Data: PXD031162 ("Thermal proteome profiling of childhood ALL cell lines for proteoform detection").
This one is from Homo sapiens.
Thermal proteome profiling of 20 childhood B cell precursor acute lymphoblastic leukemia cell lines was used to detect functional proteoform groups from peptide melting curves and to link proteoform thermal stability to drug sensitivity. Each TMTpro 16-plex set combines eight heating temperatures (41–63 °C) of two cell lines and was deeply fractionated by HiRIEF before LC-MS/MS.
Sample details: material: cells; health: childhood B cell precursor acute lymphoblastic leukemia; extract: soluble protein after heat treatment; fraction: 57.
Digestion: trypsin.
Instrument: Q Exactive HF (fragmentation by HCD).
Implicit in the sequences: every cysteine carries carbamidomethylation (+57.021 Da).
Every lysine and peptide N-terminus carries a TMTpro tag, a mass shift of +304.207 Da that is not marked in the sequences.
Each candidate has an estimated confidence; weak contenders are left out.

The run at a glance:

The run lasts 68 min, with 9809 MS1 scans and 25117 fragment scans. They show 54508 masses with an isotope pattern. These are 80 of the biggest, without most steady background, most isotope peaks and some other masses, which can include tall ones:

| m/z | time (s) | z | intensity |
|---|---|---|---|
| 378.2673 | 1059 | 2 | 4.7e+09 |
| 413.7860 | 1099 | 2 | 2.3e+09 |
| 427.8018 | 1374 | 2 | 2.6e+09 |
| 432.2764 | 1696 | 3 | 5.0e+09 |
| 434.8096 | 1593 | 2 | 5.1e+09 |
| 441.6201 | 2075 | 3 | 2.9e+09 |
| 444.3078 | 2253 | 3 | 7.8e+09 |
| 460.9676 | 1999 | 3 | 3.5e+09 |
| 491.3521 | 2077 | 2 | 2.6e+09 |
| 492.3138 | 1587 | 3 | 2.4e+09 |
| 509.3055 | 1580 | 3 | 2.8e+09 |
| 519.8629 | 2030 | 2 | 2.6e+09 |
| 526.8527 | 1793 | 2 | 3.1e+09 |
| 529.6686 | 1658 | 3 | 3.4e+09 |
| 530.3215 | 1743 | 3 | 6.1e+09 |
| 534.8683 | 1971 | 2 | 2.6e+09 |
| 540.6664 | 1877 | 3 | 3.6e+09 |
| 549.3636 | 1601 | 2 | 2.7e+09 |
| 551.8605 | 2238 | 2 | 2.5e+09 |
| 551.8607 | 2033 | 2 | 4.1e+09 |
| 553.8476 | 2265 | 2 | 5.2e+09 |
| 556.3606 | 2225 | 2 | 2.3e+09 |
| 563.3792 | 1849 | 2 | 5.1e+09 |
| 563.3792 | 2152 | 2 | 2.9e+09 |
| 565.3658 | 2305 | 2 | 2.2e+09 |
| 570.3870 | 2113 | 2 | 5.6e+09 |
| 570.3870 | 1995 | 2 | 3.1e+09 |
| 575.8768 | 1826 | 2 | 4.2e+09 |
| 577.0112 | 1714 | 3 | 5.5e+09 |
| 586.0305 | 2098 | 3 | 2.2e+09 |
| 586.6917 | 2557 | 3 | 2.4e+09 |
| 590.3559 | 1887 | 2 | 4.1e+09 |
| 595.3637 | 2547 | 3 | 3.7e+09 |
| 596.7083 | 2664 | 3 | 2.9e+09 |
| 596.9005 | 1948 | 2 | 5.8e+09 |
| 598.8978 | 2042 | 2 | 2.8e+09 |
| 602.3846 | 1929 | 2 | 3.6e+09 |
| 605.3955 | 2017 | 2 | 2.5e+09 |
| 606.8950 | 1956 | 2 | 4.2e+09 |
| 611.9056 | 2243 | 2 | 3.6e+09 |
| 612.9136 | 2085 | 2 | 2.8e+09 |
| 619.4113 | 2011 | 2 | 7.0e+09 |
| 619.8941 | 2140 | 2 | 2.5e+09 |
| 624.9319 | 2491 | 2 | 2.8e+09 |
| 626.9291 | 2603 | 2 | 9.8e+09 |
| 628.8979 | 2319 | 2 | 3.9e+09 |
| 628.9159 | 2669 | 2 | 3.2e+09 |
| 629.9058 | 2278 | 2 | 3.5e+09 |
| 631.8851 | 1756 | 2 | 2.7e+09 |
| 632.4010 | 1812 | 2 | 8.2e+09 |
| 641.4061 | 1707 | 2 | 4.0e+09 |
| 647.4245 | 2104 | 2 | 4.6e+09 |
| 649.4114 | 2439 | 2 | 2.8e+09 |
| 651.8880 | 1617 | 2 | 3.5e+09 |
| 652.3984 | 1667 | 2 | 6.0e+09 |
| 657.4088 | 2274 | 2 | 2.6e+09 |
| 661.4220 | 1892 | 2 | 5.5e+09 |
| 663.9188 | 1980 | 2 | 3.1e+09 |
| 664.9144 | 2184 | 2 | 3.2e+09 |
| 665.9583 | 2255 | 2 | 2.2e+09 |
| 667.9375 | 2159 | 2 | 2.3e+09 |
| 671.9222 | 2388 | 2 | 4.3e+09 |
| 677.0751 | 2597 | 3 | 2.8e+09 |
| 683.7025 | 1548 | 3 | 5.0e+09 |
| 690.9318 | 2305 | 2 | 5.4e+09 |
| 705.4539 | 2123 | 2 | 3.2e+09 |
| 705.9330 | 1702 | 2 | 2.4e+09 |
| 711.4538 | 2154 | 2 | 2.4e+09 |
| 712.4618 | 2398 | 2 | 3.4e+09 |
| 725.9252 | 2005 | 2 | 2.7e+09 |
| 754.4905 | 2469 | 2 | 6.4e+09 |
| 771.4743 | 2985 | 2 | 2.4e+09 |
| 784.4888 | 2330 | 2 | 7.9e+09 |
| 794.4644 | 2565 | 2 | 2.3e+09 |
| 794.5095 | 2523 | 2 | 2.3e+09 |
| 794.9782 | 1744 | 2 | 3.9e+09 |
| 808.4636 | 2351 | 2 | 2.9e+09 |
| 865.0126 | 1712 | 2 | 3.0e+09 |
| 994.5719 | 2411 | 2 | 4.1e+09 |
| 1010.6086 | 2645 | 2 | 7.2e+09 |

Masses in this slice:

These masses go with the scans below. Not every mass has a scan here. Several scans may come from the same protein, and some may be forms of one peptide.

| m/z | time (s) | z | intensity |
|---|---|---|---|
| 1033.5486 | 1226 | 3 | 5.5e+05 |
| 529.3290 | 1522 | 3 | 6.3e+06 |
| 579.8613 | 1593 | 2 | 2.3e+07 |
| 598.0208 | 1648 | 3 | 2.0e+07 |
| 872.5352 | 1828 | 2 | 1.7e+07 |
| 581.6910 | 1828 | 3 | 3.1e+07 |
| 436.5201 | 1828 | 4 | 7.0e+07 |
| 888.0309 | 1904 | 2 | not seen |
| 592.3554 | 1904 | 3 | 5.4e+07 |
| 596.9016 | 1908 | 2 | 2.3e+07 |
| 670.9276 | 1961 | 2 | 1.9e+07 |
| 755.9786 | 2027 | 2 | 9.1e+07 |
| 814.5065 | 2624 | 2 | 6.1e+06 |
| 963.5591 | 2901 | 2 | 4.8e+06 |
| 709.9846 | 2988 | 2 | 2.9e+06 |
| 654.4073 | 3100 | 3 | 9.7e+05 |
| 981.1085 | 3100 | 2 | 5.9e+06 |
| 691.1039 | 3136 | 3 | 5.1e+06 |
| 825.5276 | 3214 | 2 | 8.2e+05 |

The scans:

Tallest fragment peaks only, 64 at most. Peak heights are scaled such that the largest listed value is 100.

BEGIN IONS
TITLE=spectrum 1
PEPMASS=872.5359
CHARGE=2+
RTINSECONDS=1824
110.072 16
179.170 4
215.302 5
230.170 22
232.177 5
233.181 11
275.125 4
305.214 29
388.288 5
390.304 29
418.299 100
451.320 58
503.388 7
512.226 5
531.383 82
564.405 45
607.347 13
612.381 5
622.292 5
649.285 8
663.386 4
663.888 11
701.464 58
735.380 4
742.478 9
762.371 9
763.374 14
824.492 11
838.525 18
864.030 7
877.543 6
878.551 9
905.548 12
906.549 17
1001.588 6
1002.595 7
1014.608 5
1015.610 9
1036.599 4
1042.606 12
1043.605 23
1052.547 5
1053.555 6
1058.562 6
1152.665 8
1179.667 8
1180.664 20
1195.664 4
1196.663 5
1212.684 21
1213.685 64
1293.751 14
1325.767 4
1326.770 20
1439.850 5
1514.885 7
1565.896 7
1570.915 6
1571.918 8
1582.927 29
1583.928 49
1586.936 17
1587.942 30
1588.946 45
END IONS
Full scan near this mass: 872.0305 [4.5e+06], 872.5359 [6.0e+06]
Fragment ions:
451.320: y1 +K
564.405: y2 +L
701.464: y3 +H
838.525: y4 +H
1001.588: y5 +Y
1212.684: y7 +PN
1325.767: y8 +L
663.386: y8++
418.299: b1 +I
531.383: b2 +L
742.478: b4 +PN
905.548: b5 +Y
1042.606: b6 +H
1179.667: b7 +H
1195.664: y7-NH3
390.304: a1
503.388: a2
877.543: a5
1014.608: a6
275.125: int. HH
512.226: int. PNYH
649.285: int. PNYHH
762.371: int. PNYHHL
110.072: Imm-H
305.214: whole tag
663.888: y8++ iso1
763.374: int. PNYHHL iso1
878.551: a5 iso1
906.549: b5 iso1
1002.595: y5 iso1
1015.610: a6 iso1
1043.605: b6 iso1
1180.664: b7 iso1
1196.663: y7-NH3 iso1
1213.685: y7 iso1
1326.770: y8 iso1
Hits:
#1 ILPNYHHLK with an M+1 precursor 99%

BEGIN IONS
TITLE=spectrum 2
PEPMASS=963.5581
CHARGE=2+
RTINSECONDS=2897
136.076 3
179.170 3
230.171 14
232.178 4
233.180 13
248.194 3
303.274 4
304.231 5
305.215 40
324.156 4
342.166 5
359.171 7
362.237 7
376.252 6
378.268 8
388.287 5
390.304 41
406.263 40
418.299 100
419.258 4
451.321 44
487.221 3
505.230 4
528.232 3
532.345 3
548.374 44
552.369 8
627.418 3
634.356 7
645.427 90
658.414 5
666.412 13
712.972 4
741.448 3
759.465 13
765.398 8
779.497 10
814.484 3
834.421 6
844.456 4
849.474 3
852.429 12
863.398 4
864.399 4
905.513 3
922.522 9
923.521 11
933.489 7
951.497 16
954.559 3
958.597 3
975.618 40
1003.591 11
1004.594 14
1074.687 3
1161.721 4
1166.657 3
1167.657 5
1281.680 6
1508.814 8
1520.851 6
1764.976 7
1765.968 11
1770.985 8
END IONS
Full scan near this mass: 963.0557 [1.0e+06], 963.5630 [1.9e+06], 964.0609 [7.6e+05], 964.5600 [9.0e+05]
Fragment ions:
451.321: y1 +K
552.369: y2 +T
666.412: y3 +N
779.497: y4 +L
975.618: y6 +PV
1074.687: y7 +V
1161.721: y8 +S
1520.851: y11 +PMM
406.263: b1 +T
634.356: b3 +PM
765.398: b4 +M
852.429: b5 +S
951.497: b6 +V
958.597: y6-NH3
834.421: b5-H2O
933.489: b6-H2O
378.268: a1
954.559: parent-H2O++
305.215: whole tag
Hits:
#1 TPMMSVPVLNTK 99%

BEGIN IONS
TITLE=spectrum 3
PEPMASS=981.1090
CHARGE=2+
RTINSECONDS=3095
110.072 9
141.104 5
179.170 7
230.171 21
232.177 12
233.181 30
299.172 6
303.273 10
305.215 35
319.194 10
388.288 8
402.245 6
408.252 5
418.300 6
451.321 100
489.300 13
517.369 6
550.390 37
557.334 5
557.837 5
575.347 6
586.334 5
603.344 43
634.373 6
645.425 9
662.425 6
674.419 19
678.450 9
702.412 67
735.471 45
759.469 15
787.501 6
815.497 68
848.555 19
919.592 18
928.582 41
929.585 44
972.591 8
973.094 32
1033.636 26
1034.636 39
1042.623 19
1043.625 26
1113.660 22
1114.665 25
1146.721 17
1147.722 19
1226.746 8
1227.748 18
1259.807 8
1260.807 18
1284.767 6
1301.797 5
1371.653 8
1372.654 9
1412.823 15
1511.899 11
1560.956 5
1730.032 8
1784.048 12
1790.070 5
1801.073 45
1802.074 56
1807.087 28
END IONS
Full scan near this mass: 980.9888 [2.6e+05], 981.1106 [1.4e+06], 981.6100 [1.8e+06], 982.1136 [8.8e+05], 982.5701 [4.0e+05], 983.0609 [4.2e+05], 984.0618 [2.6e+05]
Fragment ions:
451.321: y1 +K
550.390: y2 +V
678.450: y3 +Q
735.471: y4 +G
848.555: y5 +L
919.592: y6 +A
1033.636: y7 +N
1146.721: y8 +I
1259.807: y9 +L
489.300: b2 +PS
603.344: b3 +N
702.412: b4 +V
815.497: b5 +L
928.582: b6 +I
1042.623: b7 +N
1113.660: b8 +A
1226.746: b9 +L
575.347: a3
674.419: a4
787.501: a5
972.591: parent-NH3++
299.172: int. INA
305.215: whole tag
929.585: b6 iso1
1114.665: b8 iso1
1147.722: y8 iso1
Hits:
#1 PSNVLINALGQVK 99%

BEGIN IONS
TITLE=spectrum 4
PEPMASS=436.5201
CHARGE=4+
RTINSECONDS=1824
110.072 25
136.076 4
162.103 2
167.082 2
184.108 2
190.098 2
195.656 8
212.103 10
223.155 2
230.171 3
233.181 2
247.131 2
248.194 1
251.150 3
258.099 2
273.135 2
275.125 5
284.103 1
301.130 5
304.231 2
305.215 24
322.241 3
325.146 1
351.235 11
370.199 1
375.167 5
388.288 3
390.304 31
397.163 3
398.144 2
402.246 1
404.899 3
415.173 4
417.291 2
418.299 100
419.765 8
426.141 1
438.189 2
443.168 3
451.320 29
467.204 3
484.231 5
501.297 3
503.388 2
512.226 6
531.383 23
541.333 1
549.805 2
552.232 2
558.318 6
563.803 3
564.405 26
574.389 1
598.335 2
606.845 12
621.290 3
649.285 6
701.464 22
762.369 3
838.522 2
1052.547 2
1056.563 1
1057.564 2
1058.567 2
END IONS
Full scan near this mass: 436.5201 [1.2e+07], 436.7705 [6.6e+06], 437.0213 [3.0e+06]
Fragment ions:
451.320: y1 +K
564.405: y2 +L
701.464: y3 +H
351.235: y3++
838.522: y4 +H
419.765: y4++
501.297: y5++ +Y
558.318: y6++ +N
606.845: y7++ +P
404.899: y7+++
418.299: b1 +I
531.383: b2 +L
549.805: y6-NH3++
598.335: y7-NH3++
390.304: a1
503.388: a2
184.108: int. PN-CO
212.103: int. PN
223.155: int. HL-CO
247.131: int. HH-CO
251.150: int. HL
273.135: int. YH-CO
275.125: int. HH
301.130: int. YH
375.167: int. PNY
415.173: int. NYH
438.189: int. YHH
512.226: int. PNYH
552.232: int. NYHH
649.285: int. PNYHH
762.369: int. PNYHHL
110.072: Imm-H
136.076: Imm-Y
305.215: whole tag
Hits:
#1 ILPNYHHLK 99%

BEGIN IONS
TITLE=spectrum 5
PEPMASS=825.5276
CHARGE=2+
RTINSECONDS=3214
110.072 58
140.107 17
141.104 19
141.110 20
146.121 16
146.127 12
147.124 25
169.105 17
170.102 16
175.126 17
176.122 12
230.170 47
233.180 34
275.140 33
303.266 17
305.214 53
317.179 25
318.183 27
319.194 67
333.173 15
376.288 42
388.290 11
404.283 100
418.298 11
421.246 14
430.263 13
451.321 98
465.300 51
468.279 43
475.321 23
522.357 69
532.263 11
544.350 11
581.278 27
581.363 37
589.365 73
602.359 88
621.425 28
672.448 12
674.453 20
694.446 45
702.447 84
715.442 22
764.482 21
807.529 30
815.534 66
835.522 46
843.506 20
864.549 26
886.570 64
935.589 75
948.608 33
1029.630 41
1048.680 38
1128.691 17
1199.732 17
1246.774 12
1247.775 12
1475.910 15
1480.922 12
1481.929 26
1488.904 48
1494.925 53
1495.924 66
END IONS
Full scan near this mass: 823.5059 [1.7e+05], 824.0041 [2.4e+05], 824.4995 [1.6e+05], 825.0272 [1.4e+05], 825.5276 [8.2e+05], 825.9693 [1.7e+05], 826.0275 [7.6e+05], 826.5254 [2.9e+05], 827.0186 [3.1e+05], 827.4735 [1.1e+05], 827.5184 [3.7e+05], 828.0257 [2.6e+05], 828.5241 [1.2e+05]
Fragment ions:
451.321: y1 +K
522.357: y2 +A
621.425: y3 +V
764.482: y4 +E[Methyl]
835.522: y5 +A
948.608: y6 +I
1246.774: y9 +ANI
404.283: b1 +V
475.321: b2 +A
589.365: b3 +N
702.447: b4 +I
815.534: b5 +I
886.570: b6 +A
1029.630: b7 +E[Methyl]
1128.691: b8 +V
1199.732: b9 +A
376.288: a1
674.453: a4
305.214: whole tag
1247.775: y9 iso1
Hits:
#1 VANIIAE[Methyl]VAK 90%

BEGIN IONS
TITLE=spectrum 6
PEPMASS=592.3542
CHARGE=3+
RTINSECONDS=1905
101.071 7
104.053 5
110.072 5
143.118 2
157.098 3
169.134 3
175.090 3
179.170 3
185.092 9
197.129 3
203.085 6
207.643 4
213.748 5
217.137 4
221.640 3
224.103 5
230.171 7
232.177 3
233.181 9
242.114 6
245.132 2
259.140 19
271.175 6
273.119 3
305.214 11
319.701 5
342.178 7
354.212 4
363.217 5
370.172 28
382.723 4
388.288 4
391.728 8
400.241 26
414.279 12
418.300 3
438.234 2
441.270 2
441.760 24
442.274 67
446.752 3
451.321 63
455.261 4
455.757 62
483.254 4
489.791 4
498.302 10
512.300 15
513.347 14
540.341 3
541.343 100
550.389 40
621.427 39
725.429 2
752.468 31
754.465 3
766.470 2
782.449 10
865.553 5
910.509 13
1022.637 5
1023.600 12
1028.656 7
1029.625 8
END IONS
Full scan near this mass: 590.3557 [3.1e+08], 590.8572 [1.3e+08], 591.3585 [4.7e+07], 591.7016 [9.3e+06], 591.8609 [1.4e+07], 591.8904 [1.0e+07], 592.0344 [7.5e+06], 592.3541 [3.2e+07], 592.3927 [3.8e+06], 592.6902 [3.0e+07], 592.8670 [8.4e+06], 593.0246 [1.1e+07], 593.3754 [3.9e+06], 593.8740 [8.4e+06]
Fragment ions:
451.321: y1 +K
550.389: y2 +V
621.427: y3 +A
752.468: y4 +M
865.553: y5 +I
442.274: b1 +H
221.640: b1++
541.343: b2 +V
271.175: b2++
319.701: b3++ +P
725.429: b4 +S
363.217: b4++
782.449: b5 +G
391.728: b5++
910.509: b6 +Q
455.757: b6++
1023.600: b7 +I
512.300: b7++
354.212: b4-H2O++
382.723: b5-H2O++
446.752: b6-H2O++
414.279: a1
513.347: a2
157.098: int. PS-CO
169.134: int. VP-CO
175.090: int. MA-CO
185.092: int. PS
197.129: int. VP
203.085: int. MA
217.137: int. IM-CO
224.103: int. PSG-H2O
242.114: int. PSG
245.132: int. IM
273.119: int. SGQ
370.172: int. PSGQ
483.254: int. PSGQI
101.071: Imm-Q
104.053: Imm-M
110.072: Imm-H
305.214: whole tag
Hits:
#1 HVPSGQIMAVK 99%

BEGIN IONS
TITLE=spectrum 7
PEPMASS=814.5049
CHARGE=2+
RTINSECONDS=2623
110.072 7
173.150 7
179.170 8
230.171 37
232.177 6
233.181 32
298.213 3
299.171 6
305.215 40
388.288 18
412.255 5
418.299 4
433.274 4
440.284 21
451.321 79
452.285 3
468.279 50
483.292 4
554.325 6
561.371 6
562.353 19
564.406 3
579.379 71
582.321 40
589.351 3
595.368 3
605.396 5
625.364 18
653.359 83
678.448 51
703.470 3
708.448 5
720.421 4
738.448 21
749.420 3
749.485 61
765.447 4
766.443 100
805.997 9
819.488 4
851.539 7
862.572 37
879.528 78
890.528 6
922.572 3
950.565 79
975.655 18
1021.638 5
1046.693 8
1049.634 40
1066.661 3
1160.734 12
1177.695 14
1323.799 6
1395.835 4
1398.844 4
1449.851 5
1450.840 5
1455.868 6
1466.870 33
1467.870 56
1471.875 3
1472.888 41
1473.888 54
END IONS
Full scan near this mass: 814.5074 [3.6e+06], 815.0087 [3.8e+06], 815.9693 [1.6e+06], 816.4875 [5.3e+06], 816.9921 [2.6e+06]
Fragment ions:
451.321: y1 +K
579.379: y2 +Q
678.448: y3 +V
749.485: y4 +A
862.572: y5 +L
975.655: y6 +L
1046.693: y7 +A
1160.734: y8 +N
468.279: b1 +Y
582.321: b2 +N
653.359: b3 +A
766.443: b4 +L
879.528: b5 +L
950.565: b6 +A
1049.634: b7 +V
1177.695: b8 +Q
561.371: y2-H2O
562.353: y2-NH3
749.420: b4-NH3
440.284: a1
554.325: a2
625.364: a3
738.448: a4
922.572: a6
1021.638: a7
805.997: parent-NH3++
298.213: int. ALL
299.171: int. NAL
412.255: int. NALL
305.215: whole tag
Hits:
#1 YNALLAVQK 99%

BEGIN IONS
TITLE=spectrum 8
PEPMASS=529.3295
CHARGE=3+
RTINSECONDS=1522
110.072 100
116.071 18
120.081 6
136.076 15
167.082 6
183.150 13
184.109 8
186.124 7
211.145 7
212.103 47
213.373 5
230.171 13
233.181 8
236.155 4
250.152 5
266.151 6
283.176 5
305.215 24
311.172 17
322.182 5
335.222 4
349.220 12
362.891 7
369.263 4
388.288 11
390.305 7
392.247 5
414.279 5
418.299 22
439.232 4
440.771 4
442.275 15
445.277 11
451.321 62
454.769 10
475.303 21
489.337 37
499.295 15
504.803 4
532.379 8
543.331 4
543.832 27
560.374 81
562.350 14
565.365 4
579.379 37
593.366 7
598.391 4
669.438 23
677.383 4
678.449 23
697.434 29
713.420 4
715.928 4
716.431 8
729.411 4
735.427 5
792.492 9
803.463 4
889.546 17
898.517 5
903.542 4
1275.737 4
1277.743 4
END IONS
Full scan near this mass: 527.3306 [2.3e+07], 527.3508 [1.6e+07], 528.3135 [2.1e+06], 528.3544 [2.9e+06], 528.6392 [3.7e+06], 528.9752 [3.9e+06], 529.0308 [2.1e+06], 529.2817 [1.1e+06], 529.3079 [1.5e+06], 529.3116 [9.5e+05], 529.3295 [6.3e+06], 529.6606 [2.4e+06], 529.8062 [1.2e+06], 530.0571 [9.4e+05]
Fragment ions:
451.321: y1 +K
579.379: y2 +Q
678.449: y3 +V
792.492: y4 +N
889.546: y5 +P
445.277: y5++
418.299: b1 +I
489.337: b2 +A
560.374: b3 +A
697.434: b4 +H
349.220: b4++
454.769: b6++ +PN
562.350: y2-NH3
390.305: a1
532.379: a3
669.438: a4
184.109: int. PN-CO
212.103: int. PN
311.172: int. PNV
439.232: int. PNVQ
110.072: Imm-H
305.215: whole tag
Hits:
#1 IAAHPNVQK 99%

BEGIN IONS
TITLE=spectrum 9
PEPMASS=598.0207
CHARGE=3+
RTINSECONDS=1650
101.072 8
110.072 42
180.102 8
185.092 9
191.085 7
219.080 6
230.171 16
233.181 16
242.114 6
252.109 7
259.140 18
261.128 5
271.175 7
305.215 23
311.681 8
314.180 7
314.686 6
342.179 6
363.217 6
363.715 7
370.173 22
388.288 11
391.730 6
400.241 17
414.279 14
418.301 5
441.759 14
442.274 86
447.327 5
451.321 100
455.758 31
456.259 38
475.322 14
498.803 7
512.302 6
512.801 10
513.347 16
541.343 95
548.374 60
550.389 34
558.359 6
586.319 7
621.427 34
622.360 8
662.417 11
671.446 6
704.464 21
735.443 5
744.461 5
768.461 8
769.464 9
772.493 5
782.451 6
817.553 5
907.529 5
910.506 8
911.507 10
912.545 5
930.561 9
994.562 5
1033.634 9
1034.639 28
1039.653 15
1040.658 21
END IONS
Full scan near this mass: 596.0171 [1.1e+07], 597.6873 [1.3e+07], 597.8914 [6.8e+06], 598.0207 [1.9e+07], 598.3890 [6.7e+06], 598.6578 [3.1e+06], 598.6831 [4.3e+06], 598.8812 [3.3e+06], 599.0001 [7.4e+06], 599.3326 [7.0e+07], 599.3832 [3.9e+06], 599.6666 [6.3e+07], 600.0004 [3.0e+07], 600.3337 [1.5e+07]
Fragment ions:
451.321: y1 +K
550.389: y2 +V
621.427: y3 +A
768.461: y4 +M[Oxidation]
442.274: b1 +H
541.343: b2 +V
271.175: b2++
363.217: b4++ +PS
782.451: b5 +G
391.730: b5++
910.506: b6 +Q
455.758: b6++
512.302: b7++ +I
704.464: y4-CH4SO
817.553: y5-CH4SO
414.279: a1
513.347: a2
185.092: int. PS
191.085: int. M[Oxidation]A-CO
219.080: int. M[Oxidation]A
242.114: int. PSG
261.128: int. IM[Oxidation]
370.173: int. PSGQ
101.072: Imm-Q
110.072: Imm-H
305.215: whole tag
456.259: b6++ iso1
512.801: b7++ iso1
769.464: y4 iso1
911.507: b6 iso1
Hits:
#1 HVPSGQIM[Oxidation]AVK with an M+1 precursor 99%

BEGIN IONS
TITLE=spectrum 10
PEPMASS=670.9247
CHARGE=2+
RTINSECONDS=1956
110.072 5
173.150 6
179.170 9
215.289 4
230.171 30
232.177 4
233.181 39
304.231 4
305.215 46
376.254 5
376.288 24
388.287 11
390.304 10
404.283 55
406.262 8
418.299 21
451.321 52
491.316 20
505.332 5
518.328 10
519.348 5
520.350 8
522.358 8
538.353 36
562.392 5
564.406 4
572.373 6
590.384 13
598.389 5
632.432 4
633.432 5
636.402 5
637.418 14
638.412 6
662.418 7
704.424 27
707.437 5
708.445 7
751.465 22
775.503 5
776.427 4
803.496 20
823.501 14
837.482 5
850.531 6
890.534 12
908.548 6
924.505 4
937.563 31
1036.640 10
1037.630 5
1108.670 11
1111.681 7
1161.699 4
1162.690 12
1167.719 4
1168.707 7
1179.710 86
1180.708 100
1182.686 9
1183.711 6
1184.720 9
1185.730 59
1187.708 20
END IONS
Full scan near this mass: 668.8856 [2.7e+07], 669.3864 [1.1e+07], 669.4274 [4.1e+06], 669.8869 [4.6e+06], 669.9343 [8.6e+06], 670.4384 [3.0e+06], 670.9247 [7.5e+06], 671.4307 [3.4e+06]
Fragment ions:
451.321: y1 +K
538.353: y2 +S
637.418: y3 +V
751.465: y4 +N
850.531: y5 +V
937.563: y6 +S
404.283: b1 +V
491.316: b2 +S
590.384: b3 +V
704.424: b4 +N
803.496: b5 +V
890.534: b6 +S
572.373: b3-H2O
376.288: a1
562.392: a3
775.503: a5
305.215: whole tag
Hits:
#1 VSVNVSK 99%

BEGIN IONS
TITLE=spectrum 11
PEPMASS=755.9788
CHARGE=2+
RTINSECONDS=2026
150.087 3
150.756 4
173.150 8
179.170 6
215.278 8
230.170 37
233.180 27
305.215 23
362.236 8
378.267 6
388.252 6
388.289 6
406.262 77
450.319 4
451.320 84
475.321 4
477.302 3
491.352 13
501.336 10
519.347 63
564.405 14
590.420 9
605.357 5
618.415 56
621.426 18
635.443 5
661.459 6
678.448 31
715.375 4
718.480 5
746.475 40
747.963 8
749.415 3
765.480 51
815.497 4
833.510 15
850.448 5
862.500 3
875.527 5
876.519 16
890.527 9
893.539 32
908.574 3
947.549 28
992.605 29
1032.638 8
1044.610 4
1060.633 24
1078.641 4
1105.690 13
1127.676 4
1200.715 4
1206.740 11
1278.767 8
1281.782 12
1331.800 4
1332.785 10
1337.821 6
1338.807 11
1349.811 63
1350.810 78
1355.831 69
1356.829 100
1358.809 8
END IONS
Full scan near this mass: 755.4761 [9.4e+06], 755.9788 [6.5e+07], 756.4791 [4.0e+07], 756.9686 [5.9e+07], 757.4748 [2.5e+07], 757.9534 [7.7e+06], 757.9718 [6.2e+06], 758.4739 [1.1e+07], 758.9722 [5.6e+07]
Fragment ions:
451.320: y1 +K
564.405: y2 +I
621.426: y3 +G
678.448: y4 +G
765.480: y5 +S
893.539: y6 +Q
992.605: y7 +V
1105.690: y8 +I
406.262: b1 +T
519.347: b2 +I
618.415: b3 +V
746.475: b4 +Q
833.510: b5 +S
890.527: b6 +G
947.549: b7 +G
1060.633: b8 +I
875.527: y6-H2O
876.519: y6-NH3
501.336: b2-H2O
815.497: b5-H2O
378.267: a1
491.352: a2
590.420: a3
718.480: a4
1032.638: a8
305.215: whole tag
Hits:
#1 TIVQSGGIK 99%

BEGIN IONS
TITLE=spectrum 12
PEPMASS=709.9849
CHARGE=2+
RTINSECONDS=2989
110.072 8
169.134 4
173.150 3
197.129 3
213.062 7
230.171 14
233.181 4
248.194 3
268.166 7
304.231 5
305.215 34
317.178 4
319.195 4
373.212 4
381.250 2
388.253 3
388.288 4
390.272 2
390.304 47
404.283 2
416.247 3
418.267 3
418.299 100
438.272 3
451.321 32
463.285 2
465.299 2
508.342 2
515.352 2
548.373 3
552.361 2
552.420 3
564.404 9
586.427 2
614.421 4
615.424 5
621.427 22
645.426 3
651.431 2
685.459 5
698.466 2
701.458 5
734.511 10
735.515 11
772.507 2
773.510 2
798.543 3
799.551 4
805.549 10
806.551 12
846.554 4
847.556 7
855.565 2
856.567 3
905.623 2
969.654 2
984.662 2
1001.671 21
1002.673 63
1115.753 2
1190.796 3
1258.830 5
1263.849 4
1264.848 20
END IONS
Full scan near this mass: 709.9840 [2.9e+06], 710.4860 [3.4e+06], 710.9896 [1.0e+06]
Fragment ions:
451.321: y1 +K
564.404: y2 +L
621.427: y3 +G
734.511: y4 +L
805.549: y5 +A
1001.671: y7 +PV
418.299: b1 +I
515.352: b2 +P
614.421: b3 +V
685.459: b4 +A
798.543: b5 +L
855.565: b6 +G
390.304: a1
586.427: a3
169.134: int. PV-CO
197.129: int. PV
268.166: int. PVA
381.250: int. PVAL
438.272: int. PVALG
305.215: whole tag
Hits:
#1 IPVALGLK 99%

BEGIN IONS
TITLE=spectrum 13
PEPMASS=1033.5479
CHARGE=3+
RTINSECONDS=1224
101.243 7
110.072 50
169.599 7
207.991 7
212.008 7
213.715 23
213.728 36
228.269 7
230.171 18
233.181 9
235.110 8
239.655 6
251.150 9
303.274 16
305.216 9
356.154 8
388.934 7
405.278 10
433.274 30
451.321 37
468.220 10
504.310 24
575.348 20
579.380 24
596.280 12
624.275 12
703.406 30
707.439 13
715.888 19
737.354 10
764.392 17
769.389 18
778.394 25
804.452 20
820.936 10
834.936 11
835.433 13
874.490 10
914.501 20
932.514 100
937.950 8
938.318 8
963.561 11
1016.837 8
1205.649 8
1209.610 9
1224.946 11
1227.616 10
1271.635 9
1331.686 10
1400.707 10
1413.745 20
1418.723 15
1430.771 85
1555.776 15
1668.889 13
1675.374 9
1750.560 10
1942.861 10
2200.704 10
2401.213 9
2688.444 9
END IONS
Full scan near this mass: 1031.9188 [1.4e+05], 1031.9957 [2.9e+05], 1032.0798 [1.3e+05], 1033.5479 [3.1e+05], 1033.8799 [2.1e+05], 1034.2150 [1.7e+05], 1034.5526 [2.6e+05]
Fragment ions:
451.321: y1 +K
579.380: y2 +Q
707.439: y3 +Q
963.561: y5 +QQ
1205.649: y7 +NQ
1430.771: y9 +PQ
715.888: y9++
433.274: b1 +Q
504.310: b2 +A
575.348: b3 +A
703.406: b4 +Q
804.452: b5 +T
932.514: b6 +Q
1331.686: b10
1418.723: b11 +S
1555.776: b12 +H
778.394: b12++
834.936: b13++ +L
1413.745: y9-NH3
914.501: b6-H2O
1400.707: b11-H2O
769.389: b12-H2O++
405.278: a1
251.150: int. HL
468.220: int. PQNQ
596.280: int. PQNQQ
624.275: int. PSQSSH
110.072: Imm-H
305.216: whole tag
835.433: b13++ iso1
Hits:
#1 QAAQTQPSQSSHLPQNQQQQQK 99%

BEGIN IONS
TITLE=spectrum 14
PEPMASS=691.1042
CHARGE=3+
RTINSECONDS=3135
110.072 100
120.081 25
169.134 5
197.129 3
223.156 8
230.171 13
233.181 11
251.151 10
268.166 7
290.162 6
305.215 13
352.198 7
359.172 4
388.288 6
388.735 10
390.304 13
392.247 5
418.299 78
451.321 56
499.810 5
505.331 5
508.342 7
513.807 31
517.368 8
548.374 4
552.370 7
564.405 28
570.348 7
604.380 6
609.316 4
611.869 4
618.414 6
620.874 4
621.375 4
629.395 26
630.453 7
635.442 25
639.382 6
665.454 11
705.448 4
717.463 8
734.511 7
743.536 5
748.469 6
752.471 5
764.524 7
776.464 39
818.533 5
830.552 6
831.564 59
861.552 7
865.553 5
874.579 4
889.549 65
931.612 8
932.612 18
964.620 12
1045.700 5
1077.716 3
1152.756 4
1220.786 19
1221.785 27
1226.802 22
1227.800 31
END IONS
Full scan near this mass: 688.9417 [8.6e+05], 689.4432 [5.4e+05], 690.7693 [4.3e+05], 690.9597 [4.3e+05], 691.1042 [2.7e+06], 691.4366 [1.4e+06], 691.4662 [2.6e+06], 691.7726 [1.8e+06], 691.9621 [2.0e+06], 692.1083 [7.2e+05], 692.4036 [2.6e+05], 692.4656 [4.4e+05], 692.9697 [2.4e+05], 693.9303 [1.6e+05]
Fragment ions:
451.321: y1 +K
564.405: y2 +I
635.442: y3 +A
734.511: y4 +V
831.564: y5 +P
932.612: y6 +T
1045.700: y7 +L
418.299: b1 +I
629.395: b3 +PN
776.464: b4 +F
889.549: b5 +L
513.807: b6++ +H
570.348: b7++ +L
620.874: b8++ +T
618.414: y3-NH3
611.869: b8-H2O++
390.304: a1
748.469: a4
861.552: a5
169.134: int. PV-CO
197.129: int. PV
223.156: int. LH-CO
251.151: int. LH
268.166: int. PVA
352.198: int. HLT
359.172: int. PNF
609.316: int. PNFLH
110.072: Imm-H
120.081: Imm-F
305.215: whole tag
621.375: b8++ iso1
Hits:
#1 IPNFLHLTPVAIK 99%

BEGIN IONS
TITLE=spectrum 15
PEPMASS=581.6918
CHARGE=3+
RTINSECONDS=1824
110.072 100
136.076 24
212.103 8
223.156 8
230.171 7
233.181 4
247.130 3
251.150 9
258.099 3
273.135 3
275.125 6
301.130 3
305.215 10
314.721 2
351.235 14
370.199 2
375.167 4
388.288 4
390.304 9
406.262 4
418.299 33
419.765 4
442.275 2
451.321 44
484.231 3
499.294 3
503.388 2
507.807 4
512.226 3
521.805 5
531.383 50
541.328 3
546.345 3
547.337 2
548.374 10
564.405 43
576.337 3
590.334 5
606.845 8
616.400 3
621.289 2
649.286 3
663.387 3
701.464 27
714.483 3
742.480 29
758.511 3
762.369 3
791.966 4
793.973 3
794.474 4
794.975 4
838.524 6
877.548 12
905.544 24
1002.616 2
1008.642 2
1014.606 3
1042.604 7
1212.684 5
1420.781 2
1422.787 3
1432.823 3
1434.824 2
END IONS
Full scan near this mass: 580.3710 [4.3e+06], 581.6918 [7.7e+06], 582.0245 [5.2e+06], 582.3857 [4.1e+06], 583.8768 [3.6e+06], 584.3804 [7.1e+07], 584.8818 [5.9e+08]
The same neutral mass as scan 4, in a different charge state and at about the same time. The peaks in common include that scan's b2, y1, y2, y3, y3++, y4, y4++ and y7++.
Fragment ions:
451.321: y1 +K
564.405: y2 +L
701.464: y3 +H
351.235: y3++
838.524: y4 +H
419.765: y4++
1212.684: y7 +PNY
606.845: y7++
663.387: y8++ +L
418.299: b1 +I
531.383: b2 +L
742.480: b4 +PN
905.544: b5 +Y
1042.604: b6 +H
521.805: b6++
590.334: b7++ +H
390.304: a1
503.388: a2
714.483: a4
877.548: a5
1014.606: a6
212.103: int. PN
223.156: int. HL-CO
247.130: int. HH-CO
251.150: int. HL
273.135: int. YH-CO
275.125: int. HH
301.130: int. YH
375.167: int. PNY
512.226: int. PNYH
649.286: int. PNYHH
762.369: int. PNYHHL
110.072: Imm-H
136.076: Imm-Y
305.215: whole tag
Hits:
#1 ILPNYHHLK 99%

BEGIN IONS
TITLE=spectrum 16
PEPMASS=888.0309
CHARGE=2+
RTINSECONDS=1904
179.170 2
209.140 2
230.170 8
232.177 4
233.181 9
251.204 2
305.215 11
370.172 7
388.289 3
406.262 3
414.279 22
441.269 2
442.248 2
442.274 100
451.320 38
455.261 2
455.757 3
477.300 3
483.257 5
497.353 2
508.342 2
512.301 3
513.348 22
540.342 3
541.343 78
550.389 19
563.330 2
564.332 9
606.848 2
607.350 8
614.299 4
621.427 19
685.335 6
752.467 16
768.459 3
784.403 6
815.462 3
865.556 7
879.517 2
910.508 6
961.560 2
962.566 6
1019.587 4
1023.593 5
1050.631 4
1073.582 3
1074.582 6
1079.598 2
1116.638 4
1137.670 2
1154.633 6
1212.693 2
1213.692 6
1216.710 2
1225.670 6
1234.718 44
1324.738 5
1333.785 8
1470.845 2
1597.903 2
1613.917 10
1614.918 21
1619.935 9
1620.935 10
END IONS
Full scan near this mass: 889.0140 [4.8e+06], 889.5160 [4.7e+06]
The same neutral mass as scan 6, in a different charge state and at about the same time. The peaks in common include scan 6's b6++, b7, b7++, y1, y2, y3, y4 and y5.
Fragment ions:
451.320: y1 +K
550.389: y2 +V
621.427: y3 +A
752.467: y4 +M
865.556: y5 +I
1050.631: y7 +GQ
1137.670: y8 +S
1234.718: y9 +P
1333.785: y10 +V
442.274: b1 +H
541.343: b2 +V
910.508: b6
455.757: b6++
1023.593: b7 +I
512.301: b7++
1154.633: b8 +M
1225.670: b9 +A
1324.738: b10 +V
1216.710: y9-H2O
414.279: a1
513.348: a2
879.517: parent-NH3++
370.172: int. PSGQ
483.257: int. PSGQI
614.299: int. PSGQIM
305.215: whole tag
Hits:
#1 HVPSGQIMAVK 99%
Likely co-fragmented peptide: TASPPGPPPYGK (2+), giving b2 477.300, y2 508.342, b3 564.332, y4 768.459, b6 815.462, y6 962.566, y7 1019.587, y8 1116.638, y9 1213.692

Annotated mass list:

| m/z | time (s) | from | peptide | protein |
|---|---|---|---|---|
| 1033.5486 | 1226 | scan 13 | QAAQTQPSQSSHLPQNQQQQQK | TET2 |
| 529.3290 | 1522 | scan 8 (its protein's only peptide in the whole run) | IAAHPNVQK | UTRN (rests on one peptide) |
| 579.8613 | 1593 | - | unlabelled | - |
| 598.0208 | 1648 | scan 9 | HVPSGQIM[Oxidation]AVK with an M+1 precursor | MAP2K6 |
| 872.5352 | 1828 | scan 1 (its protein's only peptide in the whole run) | ILPNYHHLK with an M+1 precursor | DCTN6 (rests on one peptide) |
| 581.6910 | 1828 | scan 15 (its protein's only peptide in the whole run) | ILPNYHHLK | DCTN6 (rests on one peptide) |
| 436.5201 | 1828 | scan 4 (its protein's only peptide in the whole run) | ILPNYHHLK | DCTN6 (rests on one peptide) |
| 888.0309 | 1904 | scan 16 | HVPSGQIMAVK | MAP2K6 |
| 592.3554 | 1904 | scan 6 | HVPSGQIMAVK | MAP2K6 |
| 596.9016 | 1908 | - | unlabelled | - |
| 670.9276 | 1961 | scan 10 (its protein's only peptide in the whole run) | VSVNVSK | TSEN2 (rests on one peptide) |
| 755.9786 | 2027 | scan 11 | TIVQSGGIK | RAP1GDS1 |
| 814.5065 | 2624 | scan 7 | YNALLAVQK | ATP6V1H |
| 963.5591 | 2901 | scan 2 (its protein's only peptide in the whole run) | TPMMSVPVLNTK | POLR1A (rests on one peptide) |
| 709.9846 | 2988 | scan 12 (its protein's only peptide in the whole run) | IPVALGLK | IL1B (rests on one peptide) |
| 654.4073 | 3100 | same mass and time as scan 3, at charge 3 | PSNVLINALGQVK | MAP2K6 |
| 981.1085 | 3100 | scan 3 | PSNVLINALGQVK | MAP2K6 |
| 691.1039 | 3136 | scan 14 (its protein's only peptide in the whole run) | IPNFLHLTPVAIK | MRPS35 (rests on one peptide) |
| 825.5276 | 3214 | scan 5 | VANIIAE[Methyl]VAK | RAP1GDS1 |

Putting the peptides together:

- Scans 3, 6, 9 and 16: 2 peptides of Dual specificity mitogen-activated protein kinase kinase 6 (MAP2K6, P52564). These scans cover residues 72-82 and 182-194 of its 334 residues.
- Scans 5 and 11: 2 peptides of Rap1 GTPase-GDP dissociation stimulator 1 (RAP1GDS1, P52306). These scans cover residues 68-77 and 485-493 of its 607 residues.